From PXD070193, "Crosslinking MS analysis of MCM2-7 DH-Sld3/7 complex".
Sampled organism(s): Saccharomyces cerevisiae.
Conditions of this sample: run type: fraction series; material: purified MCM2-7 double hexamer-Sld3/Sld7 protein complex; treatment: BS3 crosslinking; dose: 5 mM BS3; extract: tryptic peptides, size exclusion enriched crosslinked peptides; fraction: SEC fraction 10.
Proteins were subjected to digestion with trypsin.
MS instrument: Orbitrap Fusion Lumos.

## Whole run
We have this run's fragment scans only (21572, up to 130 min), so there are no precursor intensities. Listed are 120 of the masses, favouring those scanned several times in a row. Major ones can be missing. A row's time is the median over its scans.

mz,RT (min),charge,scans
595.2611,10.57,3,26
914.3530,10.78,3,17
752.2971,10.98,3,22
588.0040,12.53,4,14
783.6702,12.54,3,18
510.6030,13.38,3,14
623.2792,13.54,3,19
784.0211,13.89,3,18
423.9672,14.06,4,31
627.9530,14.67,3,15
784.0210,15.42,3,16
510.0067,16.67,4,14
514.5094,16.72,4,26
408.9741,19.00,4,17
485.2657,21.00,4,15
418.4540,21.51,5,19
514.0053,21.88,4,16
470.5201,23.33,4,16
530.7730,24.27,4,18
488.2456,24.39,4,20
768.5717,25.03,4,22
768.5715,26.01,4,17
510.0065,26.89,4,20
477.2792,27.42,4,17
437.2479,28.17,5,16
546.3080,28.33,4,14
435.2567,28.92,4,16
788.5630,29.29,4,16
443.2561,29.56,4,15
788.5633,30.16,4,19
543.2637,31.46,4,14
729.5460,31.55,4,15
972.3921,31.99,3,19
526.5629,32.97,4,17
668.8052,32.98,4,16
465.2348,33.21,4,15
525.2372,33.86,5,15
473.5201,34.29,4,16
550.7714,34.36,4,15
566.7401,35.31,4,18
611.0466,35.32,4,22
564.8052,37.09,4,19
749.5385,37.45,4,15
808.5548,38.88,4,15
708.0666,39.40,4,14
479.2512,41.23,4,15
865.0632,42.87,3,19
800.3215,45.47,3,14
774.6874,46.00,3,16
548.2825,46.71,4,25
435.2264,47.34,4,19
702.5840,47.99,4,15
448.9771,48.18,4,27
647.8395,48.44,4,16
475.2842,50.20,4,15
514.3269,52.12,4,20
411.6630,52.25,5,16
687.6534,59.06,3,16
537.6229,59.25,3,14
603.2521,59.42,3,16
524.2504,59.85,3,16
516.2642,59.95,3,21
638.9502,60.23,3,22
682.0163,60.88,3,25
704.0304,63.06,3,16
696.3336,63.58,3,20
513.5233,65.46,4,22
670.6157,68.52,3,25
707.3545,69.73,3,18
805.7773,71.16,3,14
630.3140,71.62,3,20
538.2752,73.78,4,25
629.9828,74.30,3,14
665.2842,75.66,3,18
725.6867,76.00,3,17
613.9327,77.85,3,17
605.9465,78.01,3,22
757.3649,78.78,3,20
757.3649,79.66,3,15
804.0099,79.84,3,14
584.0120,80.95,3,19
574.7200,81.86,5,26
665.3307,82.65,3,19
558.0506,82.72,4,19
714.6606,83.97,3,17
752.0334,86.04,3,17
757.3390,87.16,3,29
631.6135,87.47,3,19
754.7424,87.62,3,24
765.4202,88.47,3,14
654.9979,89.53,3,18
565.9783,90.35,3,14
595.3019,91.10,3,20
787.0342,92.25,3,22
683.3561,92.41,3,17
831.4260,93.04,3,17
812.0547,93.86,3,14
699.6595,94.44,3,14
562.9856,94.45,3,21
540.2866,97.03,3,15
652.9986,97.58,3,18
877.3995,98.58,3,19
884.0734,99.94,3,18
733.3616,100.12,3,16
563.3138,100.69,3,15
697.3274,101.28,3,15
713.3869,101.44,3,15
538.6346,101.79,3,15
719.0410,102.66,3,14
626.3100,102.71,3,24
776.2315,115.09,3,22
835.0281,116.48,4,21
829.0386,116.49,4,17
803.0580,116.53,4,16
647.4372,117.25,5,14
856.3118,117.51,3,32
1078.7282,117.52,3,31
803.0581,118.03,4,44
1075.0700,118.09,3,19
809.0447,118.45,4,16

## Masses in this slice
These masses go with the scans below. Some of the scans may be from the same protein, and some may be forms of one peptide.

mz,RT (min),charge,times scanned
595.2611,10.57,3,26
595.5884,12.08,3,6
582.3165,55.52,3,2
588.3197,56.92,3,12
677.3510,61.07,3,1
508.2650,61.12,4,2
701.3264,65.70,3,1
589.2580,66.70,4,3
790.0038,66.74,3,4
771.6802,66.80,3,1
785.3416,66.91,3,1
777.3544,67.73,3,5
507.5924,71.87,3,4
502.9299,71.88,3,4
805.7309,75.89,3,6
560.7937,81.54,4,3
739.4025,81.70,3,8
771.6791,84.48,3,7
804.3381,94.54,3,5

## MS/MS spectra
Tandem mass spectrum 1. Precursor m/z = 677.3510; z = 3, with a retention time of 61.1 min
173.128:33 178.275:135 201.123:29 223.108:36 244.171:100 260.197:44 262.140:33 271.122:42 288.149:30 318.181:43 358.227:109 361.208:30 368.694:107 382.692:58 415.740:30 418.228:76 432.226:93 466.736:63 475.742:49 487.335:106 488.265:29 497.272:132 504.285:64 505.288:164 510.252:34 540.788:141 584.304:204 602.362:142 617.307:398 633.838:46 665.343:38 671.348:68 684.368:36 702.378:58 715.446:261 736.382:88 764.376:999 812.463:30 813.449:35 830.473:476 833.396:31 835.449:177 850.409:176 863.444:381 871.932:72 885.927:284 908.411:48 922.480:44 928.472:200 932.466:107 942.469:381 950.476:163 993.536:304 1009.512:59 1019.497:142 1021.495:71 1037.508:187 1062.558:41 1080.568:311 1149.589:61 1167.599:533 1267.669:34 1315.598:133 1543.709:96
Peptide call: MRLSEFVSSYDLDRAIK, secure
Source protein: DNA replication licensing factor MCM2 (MCM2, P29469)
Marked peaks:
764.376: b6
1167.599: y10
830.473: y7
617.307: b5
863.444: b7
942.469: b16 2+
1080.568: y9
993.536: y8
885.927: b15 2+
715.446: y6
584.304: y10 2+
1037.508: b9
835.449: a7
850.409: b14 2+
950.476: b8
602.362: y5
1019.497: b9-H2O
540.788: y9 2+
1315.598: b11
497.272: y8 2+
358.227: y6 2+
932.466: b8-H2O
487.335: y4
244.171: y4 2+
1543.709: b13
432.226: b7 2+
736.382: a6
671.348: prec-H2O 3+
466.736: b8-H2O 2+
1149.589: y10-H2O
1009.512: a9
382.692: b6 2+
475.742: b8 2+
633.838: y11 2+
922.480: a8
260.197: y2
271.122: b2-NH3
1062.558: y9-H2O
813.449: y7-NH3
510.252: b9-H2O 2+
173.128: int. LS-CO
288.149: b2
812.463: y7-H2O
415.740: y7 2+
201.123: int. LS
488.265: b4

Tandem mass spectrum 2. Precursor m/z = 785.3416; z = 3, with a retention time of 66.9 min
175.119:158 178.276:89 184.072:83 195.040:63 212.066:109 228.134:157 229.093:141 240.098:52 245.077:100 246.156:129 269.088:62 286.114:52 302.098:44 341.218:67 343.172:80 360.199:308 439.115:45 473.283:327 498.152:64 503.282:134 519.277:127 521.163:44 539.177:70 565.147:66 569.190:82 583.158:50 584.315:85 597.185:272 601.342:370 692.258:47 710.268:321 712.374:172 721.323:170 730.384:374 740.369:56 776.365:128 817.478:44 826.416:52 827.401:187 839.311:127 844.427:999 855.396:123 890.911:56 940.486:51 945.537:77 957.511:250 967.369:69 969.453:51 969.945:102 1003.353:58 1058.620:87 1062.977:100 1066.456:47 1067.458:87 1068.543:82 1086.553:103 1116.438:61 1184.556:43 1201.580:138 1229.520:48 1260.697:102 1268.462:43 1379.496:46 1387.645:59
Peptide call: NNGESAIEQGEDEINEQLNAR, carrying an aluminium ion in place of three protons (+23.958 Da) at an undetermined site, probable
Source protein: DNA replication licensing factor MCM2 (MCM2, P29469)
Marked peaks:
844.427: y7
730.384: y6
601.342: y5
473.283: y4
710.268: b7
360.199: y3
597.185: b6
957.511: y8
827.401: y7-NH3
712.374: y6-H2O
175.119: y1
228.134: int. IN
229.093: b2
1201.580: y10
246.156: y2
839.311: b8
212.066: b2-NH3
1086.553: y9
245.077: int. ED
584.315: y5-NH3
1068.543: y9-H2O
569.190: a6
343.172: y3-NH3
967.369: b9
269.088: b3-NH3
1387.645: y12
826.416: y7-H2O
286.114: b3
940.486: y8-NH3
692.258: b7-H2O
1379.496: b13-H2O
439.115: b4
302.098: int. GED
1184.556: y10-NH3
1268.462: b12

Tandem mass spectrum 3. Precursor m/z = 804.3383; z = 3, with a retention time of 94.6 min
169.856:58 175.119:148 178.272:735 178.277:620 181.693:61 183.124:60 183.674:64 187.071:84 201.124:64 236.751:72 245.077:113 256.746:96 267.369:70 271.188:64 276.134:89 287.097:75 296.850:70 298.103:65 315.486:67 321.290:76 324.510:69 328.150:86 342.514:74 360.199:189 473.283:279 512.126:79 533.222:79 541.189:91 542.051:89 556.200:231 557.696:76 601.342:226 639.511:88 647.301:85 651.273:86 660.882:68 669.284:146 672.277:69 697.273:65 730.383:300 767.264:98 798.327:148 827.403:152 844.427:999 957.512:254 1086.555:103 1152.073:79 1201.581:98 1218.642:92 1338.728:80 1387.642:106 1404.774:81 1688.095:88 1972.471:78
Relative to scan 2, this peptide measures about 56.99 Da heavier. The peaks in common include that scan's y4, y5, y6, y7, y8, y9, y10 and y12. Shifted by that mass: scan 2's b7 to 767.264.
Peptide call: NN[+0.9840]GES[+79.9663]AIEQGEDEINEQLNAR, favoured / N[+0.9840]NGES[+79.9663]AIEQGEDEINEQLNAR, outside chance
Source protein: DNA replication licensing factor MCM2 (MCM2, P29469)
Marked peaks for the first candidate:
844.427: y7
730.383: y6
473.283: y4
957.512: y8
556.200: b6-H3PO4
601.342: y5
360.199: y3
827.403: y7-NH3
175.119: y1
669.284: b7-H3PO4
245.077: int. ED
1387.642: y12
1086.555: y9
767.264: b7
1201.581: y10
187.071: int. GE
287.097: b3

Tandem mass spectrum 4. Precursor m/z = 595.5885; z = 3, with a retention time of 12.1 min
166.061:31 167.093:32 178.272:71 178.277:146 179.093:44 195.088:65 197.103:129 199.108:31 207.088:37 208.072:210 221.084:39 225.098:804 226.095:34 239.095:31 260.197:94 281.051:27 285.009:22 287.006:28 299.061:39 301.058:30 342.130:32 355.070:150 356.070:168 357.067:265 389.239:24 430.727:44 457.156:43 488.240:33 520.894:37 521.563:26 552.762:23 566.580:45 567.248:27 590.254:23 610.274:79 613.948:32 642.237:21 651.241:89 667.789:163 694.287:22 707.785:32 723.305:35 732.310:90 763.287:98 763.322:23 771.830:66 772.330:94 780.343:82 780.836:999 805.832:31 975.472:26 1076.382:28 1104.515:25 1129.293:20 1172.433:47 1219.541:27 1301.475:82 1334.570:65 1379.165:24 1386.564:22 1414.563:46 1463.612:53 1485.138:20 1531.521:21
Peptide call: SHPEN[+0.9840]DEDREGEELK, secure
Source protein: DNA replication licensing factor MCM2 (MCM2, P29469)
Marked peaks:
780.836: y13 2+
225.098: b2
667.789: y11 2+
197.103: a2
763.287: b13 2+
772.330: y13-NH3 2+
260.197: y2
732.310: y12 2+
610.274: y10 2+
771.830: y13-H2O 2+
1334.570: y11
1463.612: y12
566.580: y14 3+
430.727: y7 2+
457.156: int. PEN[+0.9840]D
520.894: y13 3+
207.088: b2-H2O
723.305: y12-H2O 2+
488.240: y8 2+
342.130: int. PEN[+0.9840]
1219.541: y10
975.472: y8
1104.515: y9
389.239: y3
552.762: y9 2+

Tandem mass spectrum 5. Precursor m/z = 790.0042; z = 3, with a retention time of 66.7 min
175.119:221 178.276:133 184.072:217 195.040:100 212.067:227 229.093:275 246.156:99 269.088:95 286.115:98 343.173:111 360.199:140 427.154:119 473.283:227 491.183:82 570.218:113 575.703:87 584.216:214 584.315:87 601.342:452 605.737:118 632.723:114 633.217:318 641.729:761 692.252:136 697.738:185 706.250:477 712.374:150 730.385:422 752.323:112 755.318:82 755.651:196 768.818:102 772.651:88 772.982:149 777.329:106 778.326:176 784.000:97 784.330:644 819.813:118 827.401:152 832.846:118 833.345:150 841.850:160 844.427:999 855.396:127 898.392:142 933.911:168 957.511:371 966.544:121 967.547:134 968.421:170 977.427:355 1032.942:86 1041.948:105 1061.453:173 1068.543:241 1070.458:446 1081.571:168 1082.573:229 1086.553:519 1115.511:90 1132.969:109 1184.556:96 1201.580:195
Against scan 2, the neutral mass is about 13.99 Da heavier. Recurring here: that scan's y3, y4, y5, y6, y7, y8, y9 and y10.
Peptide call: NNGESAIEQGEDEINEQLNAR + a calcium ion in place of two protons (+37.947 Da) (site open), probable
Source protein: DNA replication licensing factor MCM2 (MCM2, P29469)
Marked peaks:
844.427: y7
784.330: prec-NH3 3+
1086.553: y9
601.342: y5
1070.458: y19 2+
730.385: y6
957.511: y8
977.427: y17 2+
229.093: b2
1068.543: y9-H2O
212.067: b2-NH3
473.283: y4
175.119: y1
1201.580: y10
1061.453: y19-H2O 2+
968.421: y17-H2O 2+
933.911: y16 2+
841.850: y14 2+
827.401: y7-NH3
833.345: y14-NH3 2+
712.374: y6-H2O
898.392: y15 2+
360.199: y3
832.846: y14-H2O 2+
343.173: y3-NH3
1041.948: y18 2+
246.156: y2
286.115: b3
784.000: prec-H2O 3+
1184.556: y10-NH3
269.088: b3-NH3
584.315: y5-NH3
1032.942: y18-H2O 2+

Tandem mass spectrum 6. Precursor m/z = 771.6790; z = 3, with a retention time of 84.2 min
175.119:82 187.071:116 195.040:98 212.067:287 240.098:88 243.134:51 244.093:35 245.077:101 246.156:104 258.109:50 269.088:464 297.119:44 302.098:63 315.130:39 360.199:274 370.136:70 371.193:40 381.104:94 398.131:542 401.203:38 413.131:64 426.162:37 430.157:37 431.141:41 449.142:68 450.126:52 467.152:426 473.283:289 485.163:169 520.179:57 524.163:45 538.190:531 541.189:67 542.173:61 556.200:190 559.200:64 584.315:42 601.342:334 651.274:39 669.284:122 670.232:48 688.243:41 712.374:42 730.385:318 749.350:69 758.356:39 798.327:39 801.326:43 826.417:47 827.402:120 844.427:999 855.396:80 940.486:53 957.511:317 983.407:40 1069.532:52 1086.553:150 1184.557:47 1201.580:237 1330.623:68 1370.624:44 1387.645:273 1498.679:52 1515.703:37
Peptide call: N[-17.0265]NGESAIEQGEDEINEQLNAR, outside chance / NN[-17.0265]GESAIEQGEDEINEQLNAR, outside chance
Source protein: DNA replication licensing factor MCM2 (MCM2, P29469), if the peptide is right
Marked peaks for the first candidate:
844.427: y7
398.131: b4
538.190: b6-H2O
269.088: b3
467.152: b5-H2O
601.342: y5
730.385: y6
957.511: y8
473.283: y4
212.067: b2
360.199: y3
1387.645: y12
1201.580: y10
556.200: b6
485.163: b5
1086.553: y9
669.284: b7
827.402: y7-NH3
187.071: int. GE
246.156: y2
245.077: int. ED
195.040: b2-NH3
381.104: b4-NH3
240.098: int. EQ-H2O
175.119: y1
370.136: a4
749.350: y13-H2O 2+
1330.623: y11
302.098: int. GED
940.486: y8-NH3
1498.679: y13-NH3
1069.532: y9-NH3
243.134: int. IE
258.109: int. EQ
826.417: y7-H2O
1184.557: y10-NH3
297.119: int. EQG-H2O
1370.624: y12-NH3
712.374: y6-H2O
584.315: y5-NH3
431.141: int. GEDE
371.193: int. IEQ
983.407: b10
798.327: b8
651.274: b7-H2O
758.356: y13 2+
315.130: int. EQG
401.203: int. ESAI
430.157: int. QGED
1515.703: y13
244.093: int. NE

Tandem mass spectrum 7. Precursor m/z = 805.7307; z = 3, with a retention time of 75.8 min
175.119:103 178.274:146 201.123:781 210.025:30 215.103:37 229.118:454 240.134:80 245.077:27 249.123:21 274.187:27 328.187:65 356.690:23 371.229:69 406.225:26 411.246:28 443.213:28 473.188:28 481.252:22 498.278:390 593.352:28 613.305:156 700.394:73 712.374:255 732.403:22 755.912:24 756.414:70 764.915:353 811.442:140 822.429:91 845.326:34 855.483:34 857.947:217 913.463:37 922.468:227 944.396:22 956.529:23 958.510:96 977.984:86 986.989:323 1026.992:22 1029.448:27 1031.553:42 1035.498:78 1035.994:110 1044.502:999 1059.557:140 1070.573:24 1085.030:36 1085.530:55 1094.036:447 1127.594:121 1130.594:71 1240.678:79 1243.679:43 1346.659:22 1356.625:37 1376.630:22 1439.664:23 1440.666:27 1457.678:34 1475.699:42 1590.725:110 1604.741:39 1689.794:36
Peptide call: DLVDEEADERLATFVVDSHVR, secure
Source protein: DNA replication licensing factor MCM2 (MCM2, P29469)
Marked peaks:
1044.502: y18 2+
201.123: a2
229.118: b2
1094.036: y19 2+
498.278: y4
764.915: y13 2+
986.989: y17 2+
712.374: y6
922.468: y16 2+
857.947: y15 2+
613.305: y5
811.442: y7
1059.557: y9
1035.994: y18-NH3 2+
175.119: y1
958.510: y8
822.429: y14 2+
977.984: y17-H2O 2+
1035.498: y18-H2O 2+
700.394: y12 2+
1130.594: y10
328.187: b3
1085.530: y19-NH3 2+
1243.679: y11
1604.741: b14
215.103: int. VD
913.463: y16-H2O 2+
1356.625: b12
1085.030: y19-H2O 2+
1457.678: b13
473.188: int. VDEE
443.213: b4
411.246: y3
274.187: y2
1440.666: b13-H2O isotope
245.077: int. DE
406.225: y7 2+
755.912: y13-H2O 2+
1439.664: b13-H2O
356.690: y6 2+
481.252: y4-NH3
249.123: int. TF

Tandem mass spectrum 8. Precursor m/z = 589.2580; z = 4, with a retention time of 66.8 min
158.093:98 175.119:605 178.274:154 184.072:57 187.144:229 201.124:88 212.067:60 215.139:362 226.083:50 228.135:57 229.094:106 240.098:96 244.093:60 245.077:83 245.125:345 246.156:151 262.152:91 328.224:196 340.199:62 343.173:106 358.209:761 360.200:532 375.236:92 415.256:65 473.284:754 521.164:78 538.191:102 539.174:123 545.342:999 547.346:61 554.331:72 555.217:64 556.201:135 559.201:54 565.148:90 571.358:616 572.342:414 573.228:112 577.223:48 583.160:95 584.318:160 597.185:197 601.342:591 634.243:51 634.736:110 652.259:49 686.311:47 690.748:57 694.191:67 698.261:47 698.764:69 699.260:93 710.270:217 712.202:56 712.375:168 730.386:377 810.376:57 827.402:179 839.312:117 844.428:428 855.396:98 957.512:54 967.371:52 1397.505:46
The same neutral mass as scan 2, at another charge and at about the same time. The peaks in common include scan 2's y1, y2, y3, y4, y5, y6, y7 and y8.
Peptide call: NNGESAIEQGEDEINEQLNAR with an aluminium ion in place of three protons (+23.958 Da) (unlocalised), probable
Source protein: DNA replication licensing factor MCM2 (MCM2, P29469)
Marked peaks:
473.284: y4
175.119: y1
601.342: y5
360.200: y3
844.428: y7
730.386: y6
710.270: b7
597.185: b6
827.402: y7-NH3
712.375: y6-H2O
584.318: y5-NH3
246.156: y2
839.312: b8
343.173: y3-NH3
229.094: b2
158.093: y1-NH3
245.077: int. ED
212.067: b2-NH3
244.093: int. NE
228.135: int. IN
957.512: y8
967.371: b9
226.083: int. NE-H2O
1397.505: b13

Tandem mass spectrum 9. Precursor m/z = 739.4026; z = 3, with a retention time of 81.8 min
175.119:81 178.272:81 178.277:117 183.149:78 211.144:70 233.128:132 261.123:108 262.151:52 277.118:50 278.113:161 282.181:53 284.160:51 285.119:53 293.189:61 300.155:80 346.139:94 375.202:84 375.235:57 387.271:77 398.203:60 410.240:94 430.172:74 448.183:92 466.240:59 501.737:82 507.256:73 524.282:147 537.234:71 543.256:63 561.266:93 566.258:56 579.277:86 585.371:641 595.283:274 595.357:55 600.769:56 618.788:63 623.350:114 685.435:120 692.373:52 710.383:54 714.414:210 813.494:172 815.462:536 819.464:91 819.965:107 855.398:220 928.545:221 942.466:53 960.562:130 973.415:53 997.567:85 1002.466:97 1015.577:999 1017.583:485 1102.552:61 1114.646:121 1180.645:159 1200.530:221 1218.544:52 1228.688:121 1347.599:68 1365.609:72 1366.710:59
Peptide call: YNSTLPLAQNVSLTEPILSR, secure
Source protein: DNA replication licensing factor MCM2 (MCM2, P29469)
Marked peaks:
1015.577: y9
585.371: y5
815.462: y7
928.545: y8
714.414: y6
278.113: b2
524.282: int. PLAQN
1114.646: y10
1228.688: y11
623.350: int. PLAQNV
819.965: y15 2+ isotope
410.240: int. PLAQ
561.266: b5-H2O
448.183: b4-H2O
819.464: y15 2+
579.277: b5
997.567: y9-H2O
175.119: y1
183.149: int. LP-CO
211.144: int. LP
1102.552: b10
293.189: y5 2+
375.235: y3
282.181: int. PLA
262.151: y2

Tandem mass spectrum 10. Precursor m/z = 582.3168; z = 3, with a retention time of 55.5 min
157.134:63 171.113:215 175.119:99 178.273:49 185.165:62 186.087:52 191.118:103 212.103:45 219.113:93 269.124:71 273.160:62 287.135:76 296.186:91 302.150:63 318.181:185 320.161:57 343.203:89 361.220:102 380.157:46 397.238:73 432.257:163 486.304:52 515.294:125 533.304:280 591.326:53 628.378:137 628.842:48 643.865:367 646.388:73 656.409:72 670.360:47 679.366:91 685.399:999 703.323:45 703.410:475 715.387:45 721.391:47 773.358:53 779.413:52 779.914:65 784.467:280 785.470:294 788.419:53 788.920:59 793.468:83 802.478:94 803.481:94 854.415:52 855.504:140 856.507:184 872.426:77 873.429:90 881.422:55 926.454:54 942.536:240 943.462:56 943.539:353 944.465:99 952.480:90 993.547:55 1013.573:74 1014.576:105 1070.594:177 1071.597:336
Peptide call: none found

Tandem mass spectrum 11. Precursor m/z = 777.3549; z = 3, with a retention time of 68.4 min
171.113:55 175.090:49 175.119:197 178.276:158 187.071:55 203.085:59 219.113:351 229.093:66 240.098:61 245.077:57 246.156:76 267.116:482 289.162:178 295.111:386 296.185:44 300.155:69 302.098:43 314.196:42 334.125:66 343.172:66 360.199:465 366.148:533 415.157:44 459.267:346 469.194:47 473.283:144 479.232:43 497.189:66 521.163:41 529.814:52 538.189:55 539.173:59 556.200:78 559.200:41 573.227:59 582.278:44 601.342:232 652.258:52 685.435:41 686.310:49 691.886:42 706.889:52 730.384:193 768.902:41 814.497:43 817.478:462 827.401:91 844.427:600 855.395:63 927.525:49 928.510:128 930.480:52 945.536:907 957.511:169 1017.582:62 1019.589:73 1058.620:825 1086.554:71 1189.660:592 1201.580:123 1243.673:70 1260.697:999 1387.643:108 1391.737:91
Compared with scan 8, the neutral mass is about 23.96 Da lighter. The peaks in common include that scan's y1, y2, y3, y4, y5, y6, y7 and y8. Shifted by that mass: that scan's b6 to 573.227, b7 to 686.310.
Peptide call: NNGESAIEQGEDEINEQLNAR, secure
Source protein: DNA replication licensing factor MCM2 (MCM2, P29469)
Marked peaks:
844.427: y7
360.199: y3
601.342: y5
175.119: y1
730.384: y6
957.511: y8
473.283: y4
1201.580: y10
1387.643: y12
827.401: y7-NH3
556.200: b6-NH3
246.156: y2
1086.554: y9
343.172: y3-NH3
229.093: b2
573.227: b6
686.310: b7
415.157: b4
302.098: int. GED

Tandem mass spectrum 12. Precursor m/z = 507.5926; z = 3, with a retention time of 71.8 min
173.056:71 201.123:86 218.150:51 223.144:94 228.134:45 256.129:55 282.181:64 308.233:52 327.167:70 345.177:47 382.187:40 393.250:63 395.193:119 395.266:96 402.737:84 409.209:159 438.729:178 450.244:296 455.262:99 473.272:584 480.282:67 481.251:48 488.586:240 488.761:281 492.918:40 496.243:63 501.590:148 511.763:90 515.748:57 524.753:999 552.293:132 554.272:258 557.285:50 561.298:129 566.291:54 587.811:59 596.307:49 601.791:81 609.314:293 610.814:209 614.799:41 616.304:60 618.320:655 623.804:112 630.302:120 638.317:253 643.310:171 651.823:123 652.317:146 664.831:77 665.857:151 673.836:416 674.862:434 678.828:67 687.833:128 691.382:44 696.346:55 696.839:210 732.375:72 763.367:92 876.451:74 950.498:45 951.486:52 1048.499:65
Peptide call: unassigned

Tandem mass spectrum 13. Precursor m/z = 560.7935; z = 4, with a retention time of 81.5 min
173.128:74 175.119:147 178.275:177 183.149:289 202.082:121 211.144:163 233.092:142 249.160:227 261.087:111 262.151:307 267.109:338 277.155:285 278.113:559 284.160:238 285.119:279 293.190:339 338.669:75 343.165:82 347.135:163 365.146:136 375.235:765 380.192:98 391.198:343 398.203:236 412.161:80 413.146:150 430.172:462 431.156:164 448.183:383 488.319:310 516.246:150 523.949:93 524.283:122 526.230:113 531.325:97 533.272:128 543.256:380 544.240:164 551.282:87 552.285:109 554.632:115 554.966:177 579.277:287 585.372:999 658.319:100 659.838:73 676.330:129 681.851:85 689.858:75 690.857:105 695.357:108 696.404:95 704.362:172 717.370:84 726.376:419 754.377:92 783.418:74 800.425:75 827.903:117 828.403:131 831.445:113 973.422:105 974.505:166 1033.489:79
Against scan 9, this peptide measures about 23.96 Da heavier. Shared peaks include scan 9's b2, b5, y1, y2, y3, y5 and y5 2+. Shifted by that mass, divided by the ion's charge: scan 9's y15 2+ to 831.445.
Peptide call: YNSTLPLAQNVSLTEPILSR + an aluminium ion in place of three protons (+23.958 Da) (site open), probable
Source protein: DNA replication licensing factor MCM2 (MCM2, P29469)
Marked peaks:
585.372: y5
375.235: y3
278.113: b2
726.376: y13 2+
448.183: b4-H2O
293.190: y5 2+
488.319: y4
262.151: y2
183.149: int. LP-CO
579.277: b5
347.135: b3-H2O
211.144: int. LP
175.119: y1
365.146: b3
676.330: b6
524.283: int. PLAQN
202.082: int. NS
831.445: y15 2+
261.087: b2-NH3
690.857: y12 2+
658.319: b6-H2O
551.282: a5
681.851: y12-H2O 2+
717.370: y13-H2O 2+

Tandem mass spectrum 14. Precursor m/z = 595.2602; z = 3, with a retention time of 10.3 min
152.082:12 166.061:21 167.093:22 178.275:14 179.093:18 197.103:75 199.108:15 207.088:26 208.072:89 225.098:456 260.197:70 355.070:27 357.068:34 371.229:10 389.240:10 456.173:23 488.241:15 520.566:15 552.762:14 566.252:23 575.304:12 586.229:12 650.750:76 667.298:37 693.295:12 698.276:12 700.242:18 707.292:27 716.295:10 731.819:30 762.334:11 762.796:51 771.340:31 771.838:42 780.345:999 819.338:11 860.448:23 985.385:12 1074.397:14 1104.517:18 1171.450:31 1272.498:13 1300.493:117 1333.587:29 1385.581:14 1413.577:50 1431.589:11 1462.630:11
Compared with scan 4, this peptide measures about 0.98 Da lighter. Recurring here: scan 4's b2, y2, y3, y8 2+, y9 and y9 2+. Shifted by that mass, divided by the ion's charge: that scan's b13 2+ to 762.796, y11 to 1333.587, y11 2+ to 667.298, y12 to 1462.630, y12 2+ to 731.819.
Peptide call: SHPENDEDREGEELK, secure
Source protein: DNA replication licensing factor MCM2 (MCM2, P29469)
Marked peaks:
780.345: y13 2+
225.098: b2
197.103: a2
260.197: y2
762.796: b13 2+
771.838: y13-NH3 2+
667.298: y11 2+
771.340: y13-H2O 2+
731.819: y12 2+
1333.587: y11
207.088: b2-H2O
456.173: int. PEND
860.448: y7
566.252: y14 3+
700.242: int. PENDED
1104.517: y9
488.241: y8 2+
520.566: y13 3+
552.762: y9 2+
698.276: b12 2+
575.304: y5
1462.630: y12
819.338: b14 2+
389.240: y3
371.229: y3-H2O

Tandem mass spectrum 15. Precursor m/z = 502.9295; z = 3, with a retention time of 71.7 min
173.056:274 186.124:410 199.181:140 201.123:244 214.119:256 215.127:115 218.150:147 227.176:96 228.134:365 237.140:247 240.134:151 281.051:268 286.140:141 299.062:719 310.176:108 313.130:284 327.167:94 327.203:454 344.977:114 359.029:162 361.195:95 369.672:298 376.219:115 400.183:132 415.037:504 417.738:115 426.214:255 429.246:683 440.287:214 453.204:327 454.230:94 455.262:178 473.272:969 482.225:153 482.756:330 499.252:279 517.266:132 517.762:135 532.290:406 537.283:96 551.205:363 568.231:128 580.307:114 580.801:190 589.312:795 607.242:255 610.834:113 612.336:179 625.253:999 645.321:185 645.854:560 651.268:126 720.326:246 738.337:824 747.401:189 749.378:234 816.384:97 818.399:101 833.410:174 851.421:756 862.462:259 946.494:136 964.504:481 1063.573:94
Peptide call: unassigned

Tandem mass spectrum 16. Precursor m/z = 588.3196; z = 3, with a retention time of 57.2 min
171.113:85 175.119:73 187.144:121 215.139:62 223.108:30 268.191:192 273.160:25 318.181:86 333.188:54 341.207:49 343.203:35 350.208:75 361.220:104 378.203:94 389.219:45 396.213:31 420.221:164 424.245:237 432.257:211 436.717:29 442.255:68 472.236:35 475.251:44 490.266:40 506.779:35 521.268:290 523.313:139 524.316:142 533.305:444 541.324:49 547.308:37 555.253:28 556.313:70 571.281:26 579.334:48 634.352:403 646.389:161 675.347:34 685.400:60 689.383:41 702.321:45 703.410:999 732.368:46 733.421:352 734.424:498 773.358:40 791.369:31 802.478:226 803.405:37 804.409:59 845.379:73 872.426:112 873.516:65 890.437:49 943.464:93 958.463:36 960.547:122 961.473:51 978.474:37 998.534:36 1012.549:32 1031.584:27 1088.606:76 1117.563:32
Peptide call: AVFATGQGASAVGLTASVR, secure
Source protein: DNA replication licensing factor MCM2 (MCM2, P29469)
Marked peaks:
703.410: y7
533.305: y5
802.478: y8
432.257: y4
646.389: y6
960.547: y10
187.144: int. LT-CO
872.426: b10-H2O
361.220: y3
943.464: b11-H2O
318.181: b3
171.113: b2
1088.606: y12
175.119: y1
873.516: y9
215.139: int. LT
685.400: y7-H2O
961.473: b11
890.437: b10
732.368: b8
389.219: b4
490.266: b5
803.405: b9
675.347: b7
1117.563: b13
1031.584: y11

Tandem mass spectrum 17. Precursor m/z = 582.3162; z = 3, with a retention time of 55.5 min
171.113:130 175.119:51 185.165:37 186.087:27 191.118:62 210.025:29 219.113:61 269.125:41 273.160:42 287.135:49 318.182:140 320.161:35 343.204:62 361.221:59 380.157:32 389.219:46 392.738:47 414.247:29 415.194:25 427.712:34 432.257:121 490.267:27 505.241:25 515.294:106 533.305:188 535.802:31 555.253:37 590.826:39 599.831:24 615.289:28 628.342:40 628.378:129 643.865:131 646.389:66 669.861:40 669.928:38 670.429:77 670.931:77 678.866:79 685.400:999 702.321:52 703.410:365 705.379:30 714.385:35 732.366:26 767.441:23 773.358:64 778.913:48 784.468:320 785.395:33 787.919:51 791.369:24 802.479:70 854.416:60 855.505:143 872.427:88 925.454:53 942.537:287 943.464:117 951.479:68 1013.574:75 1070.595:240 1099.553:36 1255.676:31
Peptide call: AVFATGQGAS[-18.0106]AVGLTASVR, uncertain / AVFATGQGASAVGLT[-18.0106]ASVR, outside chance
Source protein: DNA replication licensing factor MCM2 (MCM2, P29469), if the peptide is right
Marked peaks for the first candidate:
685.400: y7-H2O
703.410: y7
784.468: y8-H2O
942.537: y10
1070.595: y12
533.305: y5
855.505: y9-H2O
318.182: b3
171.113: b2
628.378: y6-H2O
432.257: y4
943.464: b11
515.294: y5-H2O
872.427: b10
678.866: y15 2+
1013.574: y11
802.479: y8
646.389: y6
191.118: int. FA-CO
219.113: int. FA
854.416: b10-H2O
361.221: y3
925.454: b11-H2O
175.119: y1
787.919: y17 2+
287.135: int. TGQ
778.913: y17-H2O 2+
392.738: y8-H2O 2+
389.219: b4
269.125: int. GAS[-18.0106]A
669.861: y15-H2O 2+
628.342: y14 2+
590.826: y13-H2O 2+
1099.553: b13
714.385: y16 2+
320.161: int. FAT
785.395: b9-H2O
1255.676: y14
535.802: y12 2+
705.379: y16-H2O 2+
414.247: y4-H2O
186.087: int. GQ
490.267: b5
732.366: b8
599.831: y13 2+

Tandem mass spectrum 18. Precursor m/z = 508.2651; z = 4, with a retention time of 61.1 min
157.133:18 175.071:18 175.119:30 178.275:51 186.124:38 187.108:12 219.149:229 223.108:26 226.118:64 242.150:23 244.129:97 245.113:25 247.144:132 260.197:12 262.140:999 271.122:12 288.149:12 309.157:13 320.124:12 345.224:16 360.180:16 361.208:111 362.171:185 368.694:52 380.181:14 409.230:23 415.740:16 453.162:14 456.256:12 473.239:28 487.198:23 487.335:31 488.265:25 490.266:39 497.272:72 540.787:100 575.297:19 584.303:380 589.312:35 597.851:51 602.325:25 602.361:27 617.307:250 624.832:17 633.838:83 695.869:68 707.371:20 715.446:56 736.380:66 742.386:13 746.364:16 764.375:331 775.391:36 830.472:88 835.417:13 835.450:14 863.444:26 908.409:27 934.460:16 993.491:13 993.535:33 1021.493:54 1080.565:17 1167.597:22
The same neutral mass as scan 1, at another charge and at about the same time. The peaks in common include scan 1's y7 2+, y8, y8 2+, y9, y9 2+, y10, y10 2+ and y11 2+.
Peptide call: MRLSEFVSSYDLDRAIK, secure
Source protein: DNA replication licensing factor MCM2 (MCM2, P29469)
Marked peaks:
584.303: y10 2+
764.375: b6
617.307: b5
540.787: y9 2+
830.472: y7
633.838: y11 2+
497.272: y8 2+
736.380: a6
715.446: y6
589.312: a5
993.535: y8
487.335: y4
602.361: y5
863.444: b7
488.265: b4
1167.597: y10
707.371: y12 2+
575.297: y10-H2O 2+
624.832: y11-H2O 2+
1080.565: y9
415.740: y7 2+
746.364: b6-H2O
453.162: int. SSYD
835.450: a7
309.157: b5 2+
288.149: b2
456.256: int. LDRA
271.122: b2-NH3
260.197: y2

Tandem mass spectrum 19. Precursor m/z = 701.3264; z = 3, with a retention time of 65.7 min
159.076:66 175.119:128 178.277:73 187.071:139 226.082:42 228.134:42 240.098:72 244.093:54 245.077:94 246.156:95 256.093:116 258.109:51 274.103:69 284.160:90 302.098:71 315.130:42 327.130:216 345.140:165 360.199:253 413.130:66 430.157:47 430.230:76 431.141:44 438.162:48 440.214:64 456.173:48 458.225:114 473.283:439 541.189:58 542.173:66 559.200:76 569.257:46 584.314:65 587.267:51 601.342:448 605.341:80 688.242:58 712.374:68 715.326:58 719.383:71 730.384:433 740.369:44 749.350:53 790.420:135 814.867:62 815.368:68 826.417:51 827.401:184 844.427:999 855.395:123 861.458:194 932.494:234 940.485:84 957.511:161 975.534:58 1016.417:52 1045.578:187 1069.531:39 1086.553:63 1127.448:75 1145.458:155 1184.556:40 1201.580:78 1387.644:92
Relative to scan 11, this peptide measures about 228.09 Da lighter. Recurring here: that scan's y4, y5, y6, y7, y8, y9, y10 and y12. Moved by the same mass: scan 11's b4 to 187.071 (b2 here), b6 to 345.140 (b4 here), b7 to 458.225 (b5 here).
Peptide call: GESAIEQGEDEINEQLNAR, secure
Source protein: DNA replication licensing factor MCM2 (MCM2, P29469)
Marked peaks:
844.427: y7
601.342: y5
473.283: y4
730.384: y6
360.199: y3
327.130: b4-H2O
827.401: y7-NH3
345.140: b4
957.511: y8
1145.458: b11
187.071: b2
175.119: y1
256.093: b3-H2O
458.225: b5
246.156: y2
245.077: int. ED
1387.644: y12
940.485: y8-NH3
1201.580: y10
430.230: a5
1127.448: b11-H2O
240.098: int. EQ-H2O
302.098: int. GED
274.103: b3
712.374: y6-H2O
159.076: a2
584.314: y5-NH3
440.214: b5-H2O
1086.553: y9
715.326: b7
244.093: int. NE
749.350: y13-H2O 2+
1016.417: b10
587.267: b6
826.417: y7-H2O
258.109: int. EQ
430.157: int. QGED
569.257: b6-H2O
431.141: int. GEDE
226.082: int. NE-H2O
228.134: int. IN
315.130: int. EQG
1184.556: y10-NH3
1069.531: y9-NH3

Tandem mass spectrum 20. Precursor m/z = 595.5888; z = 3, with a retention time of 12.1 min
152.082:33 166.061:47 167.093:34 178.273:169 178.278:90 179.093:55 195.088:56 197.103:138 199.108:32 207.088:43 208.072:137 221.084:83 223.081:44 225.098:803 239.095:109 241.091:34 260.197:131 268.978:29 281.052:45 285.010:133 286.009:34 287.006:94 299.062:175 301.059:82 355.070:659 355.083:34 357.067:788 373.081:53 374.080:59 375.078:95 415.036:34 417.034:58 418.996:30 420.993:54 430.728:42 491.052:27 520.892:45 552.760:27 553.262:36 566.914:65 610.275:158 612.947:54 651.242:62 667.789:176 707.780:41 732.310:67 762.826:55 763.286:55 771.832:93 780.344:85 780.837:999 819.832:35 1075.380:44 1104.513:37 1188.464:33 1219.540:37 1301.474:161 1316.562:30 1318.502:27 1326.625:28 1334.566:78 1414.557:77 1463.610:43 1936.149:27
Same precursor as scan 4 and at about the same time. Recurring here: that scan's y10, y10 2+, y11, y11 2+, y12, y12 2+, y13 2+ and y13 3+.
Peptide call: SHPEN[+0.9840]DEDREGEELK, secure
Source protein: DNA replication licensing factor MCM2 (MCM2, P29469)
Marked peaks:
780.837: y13 2+
225.098: b2
667.789: y11 2+
610.275: y10 2+
197.103: a2
260.197: y2
771.832: y13-H2O 2+
1334.566: y11
732.310: y12 2+
763.286: b13 2+
520.892: y13 3+
1463.610: y12
207.088: b2-H2O
430.728: y7 2+
1104.513: y9
1219.540: y10
553.262: y9 2+ isotope
819.832: b14 2+
1316.562: y11-H2O
552.760: y9 2+

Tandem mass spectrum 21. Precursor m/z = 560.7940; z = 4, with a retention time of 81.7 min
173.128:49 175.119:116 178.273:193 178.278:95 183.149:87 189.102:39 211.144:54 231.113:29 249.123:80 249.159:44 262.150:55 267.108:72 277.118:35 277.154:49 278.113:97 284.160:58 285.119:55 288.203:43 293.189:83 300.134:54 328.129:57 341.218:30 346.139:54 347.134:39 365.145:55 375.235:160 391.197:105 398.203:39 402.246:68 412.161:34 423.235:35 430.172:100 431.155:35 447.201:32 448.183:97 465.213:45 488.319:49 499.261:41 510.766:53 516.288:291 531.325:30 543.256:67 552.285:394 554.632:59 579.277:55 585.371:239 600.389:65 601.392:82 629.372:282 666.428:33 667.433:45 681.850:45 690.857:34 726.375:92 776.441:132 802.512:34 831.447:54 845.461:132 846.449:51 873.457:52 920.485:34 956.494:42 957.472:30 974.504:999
Same precursor as scan 13 and at about the same time. Shared peaks include scan 13's y2, y3, y4, y5, y5 2+, y12 2+, y13 2+ and y15 2+.
Peptide call: YNSTLPLAQNVSLTEPILSR plus an aluminium ion in place of three protons (+23.958 Da), site not determined, probable
Source protein: DNA replication licensing factor MCM2 (MCM2, P29469)
Marked peaks:
585.371: y5
375.235: y3
175.119: y1
278.113: b2
448.183: b4-H2O
726.375: y13 2+
293.189: y5 2+
365.145: b3
262.150: y2
579.277: b5
831.447: y15 2+
488.319: y4
681.850: y12-H2O 2+
347.134: b3-H2O
690.857: y12 2+

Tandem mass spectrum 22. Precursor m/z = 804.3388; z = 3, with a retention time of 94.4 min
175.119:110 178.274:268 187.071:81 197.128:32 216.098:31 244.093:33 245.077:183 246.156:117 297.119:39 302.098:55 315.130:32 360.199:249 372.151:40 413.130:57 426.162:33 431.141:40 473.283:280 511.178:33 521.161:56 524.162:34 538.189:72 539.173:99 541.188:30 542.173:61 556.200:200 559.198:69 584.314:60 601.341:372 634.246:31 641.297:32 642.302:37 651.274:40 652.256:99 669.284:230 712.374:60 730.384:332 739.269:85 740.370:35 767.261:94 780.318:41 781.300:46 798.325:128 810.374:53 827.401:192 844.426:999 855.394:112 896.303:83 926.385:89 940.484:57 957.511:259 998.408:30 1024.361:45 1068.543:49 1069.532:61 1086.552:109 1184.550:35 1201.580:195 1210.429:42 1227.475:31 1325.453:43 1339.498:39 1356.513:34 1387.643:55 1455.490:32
Compared with scan 11, the neutral mass is about 80.95 Da heavier. The peaks in common include that scan's y4, y5, y6, y7, y8, y9, y10 and y12. Moved by the same mass: scan 11's b7 to 767.261.
Peptide call: NN[+0.9840]GES[+79.9663]AIEQGEDEINEQLNAR, uncertain / N[+0.9840]NGES[+79.9663]AIEQGEDEINEQLNAR, outside chance
Source protein: DNA replication licensing factor MCM2 (MCM2, P29469)
Marked peaks for the first candidate:
844.426: y7
601.341: y5
730.384: y6
473.283: y4
957.511: y8
360.199: y3
669.284: b7-H3PO4
556.200: b6-H3PO4
1201.580: y10
827.401: y7-NH3
245.077: int. ED
246.156: y2
175.119: y1
1086.552: y9
767.261: b7
926.385: b9-H3PO4
739.269: a7
896.303: b8
187.071: int. GE
1069.532: y9-NH3
712.374: y6-H2O
584.314: y5-NH3
940.484: y8-NH3
302.098: int. N[+0.9840]GE
1387.643: y12
1068.543: y9-H2O
1024.361: b9
1325.453: b12
1210.429: b11
372.151: int. NEQ
431.141: int. GEDE
297.119: int. EQG-H2O
1184.550: y10-NH3
1356.513: b13-H3PO4
244.093: int. NE
315.130: int. EQG
216.098: int. NE-CO
1227.475: b12-H3PO4

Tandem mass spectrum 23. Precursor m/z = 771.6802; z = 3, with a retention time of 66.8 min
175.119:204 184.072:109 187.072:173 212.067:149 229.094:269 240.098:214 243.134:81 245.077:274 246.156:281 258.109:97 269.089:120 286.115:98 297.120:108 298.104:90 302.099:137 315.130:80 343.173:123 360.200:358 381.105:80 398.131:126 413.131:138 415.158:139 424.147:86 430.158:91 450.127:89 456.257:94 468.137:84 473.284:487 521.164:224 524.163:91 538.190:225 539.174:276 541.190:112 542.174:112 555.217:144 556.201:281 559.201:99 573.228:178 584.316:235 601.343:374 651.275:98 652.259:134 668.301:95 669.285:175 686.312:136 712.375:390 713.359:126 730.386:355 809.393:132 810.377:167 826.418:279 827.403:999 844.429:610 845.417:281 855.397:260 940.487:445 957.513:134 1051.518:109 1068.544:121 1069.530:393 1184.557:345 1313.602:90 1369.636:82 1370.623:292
Peptide call: not identified

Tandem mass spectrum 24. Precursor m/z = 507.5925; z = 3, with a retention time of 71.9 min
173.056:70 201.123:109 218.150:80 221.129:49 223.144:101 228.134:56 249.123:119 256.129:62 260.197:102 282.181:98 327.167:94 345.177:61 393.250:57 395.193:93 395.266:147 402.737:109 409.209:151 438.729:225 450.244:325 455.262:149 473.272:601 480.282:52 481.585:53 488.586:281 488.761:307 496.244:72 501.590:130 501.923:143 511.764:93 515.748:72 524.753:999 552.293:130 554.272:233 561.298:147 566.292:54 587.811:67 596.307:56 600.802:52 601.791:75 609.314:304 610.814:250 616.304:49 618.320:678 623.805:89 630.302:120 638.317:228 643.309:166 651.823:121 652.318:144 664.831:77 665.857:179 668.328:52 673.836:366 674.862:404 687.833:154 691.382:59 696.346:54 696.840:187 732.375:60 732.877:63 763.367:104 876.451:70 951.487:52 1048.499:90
Peptide call: no confident match

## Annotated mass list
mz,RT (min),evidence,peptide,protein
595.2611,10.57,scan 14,SHPENDEDREGEELK,MCM2
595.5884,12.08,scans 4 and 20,SHPEN[+0.9840]DEDREGEELK,MCM2
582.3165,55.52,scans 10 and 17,AVFATGQGAS[-18.0106]AVGLTASVR (only a guess),"MCM2, if the peptide is right"
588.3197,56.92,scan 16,AVFATGQGASAVGLTASVR,MCM2
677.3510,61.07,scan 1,MRLSEFVSSYDLDRAIK,MCM2
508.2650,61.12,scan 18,MRLSEFVSSYDLDRAIK,MCM2
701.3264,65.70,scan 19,GESAIEQGEDEINEQLNAR,MCM2
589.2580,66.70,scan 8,NNGESAIEQGEDEINEQLNAR with an aluminium ion in place of three protons (+23.958 Da) (unlocalised),MCM2
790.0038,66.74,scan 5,"NNGESAIEQGEDEINEQLNAR, carrying a calcium ion in place of two protons (+37.947 Da) at an undetermined site",MCM2
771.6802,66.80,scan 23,unlabelled,-
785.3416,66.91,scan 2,"NNGESAIEQGEDEINEQLNAR, carrying an aluminium ion in place of three protons (+23.958 Da) at an undetermined site",MCM2
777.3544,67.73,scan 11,NNGESAIEQGEDEINEQLNAR,MCM2
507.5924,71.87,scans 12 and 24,unlabelled,-
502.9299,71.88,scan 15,unlabelled,-
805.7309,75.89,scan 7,DLVDEEADERLATFVVDSHVR,MCM2
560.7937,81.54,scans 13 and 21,YNSTLPLAQNVSLTEPILSR + an aluminium ion in place of three protons (+23.958 Da) (site open),MCM2
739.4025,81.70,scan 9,YNSTLPLAQNVSLTEPILSR,MCM2
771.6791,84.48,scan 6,N[-17.0265]NGESAIEQGEDEINEQLNAR (only a guess),"MCM2, if the peptide is right"
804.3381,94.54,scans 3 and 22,NN[+0.9840]GES[+79.9663]AIEQGEDEINEQLNAR (uncertain),MCM2

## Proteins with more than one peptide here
- Scans 1, 2, 3, 4, 5, 7, 8, 9, 11, 13, 14, 16, 18, 19, 20, 21 and 22: 7 peptides of DNA replication licensing factor MCM2 (MCM2, P29469). These scans cover residues 563-581, 657-676, 685-741 and 823-839 of its 868 residues. Scans 6 and 17 may belong here too.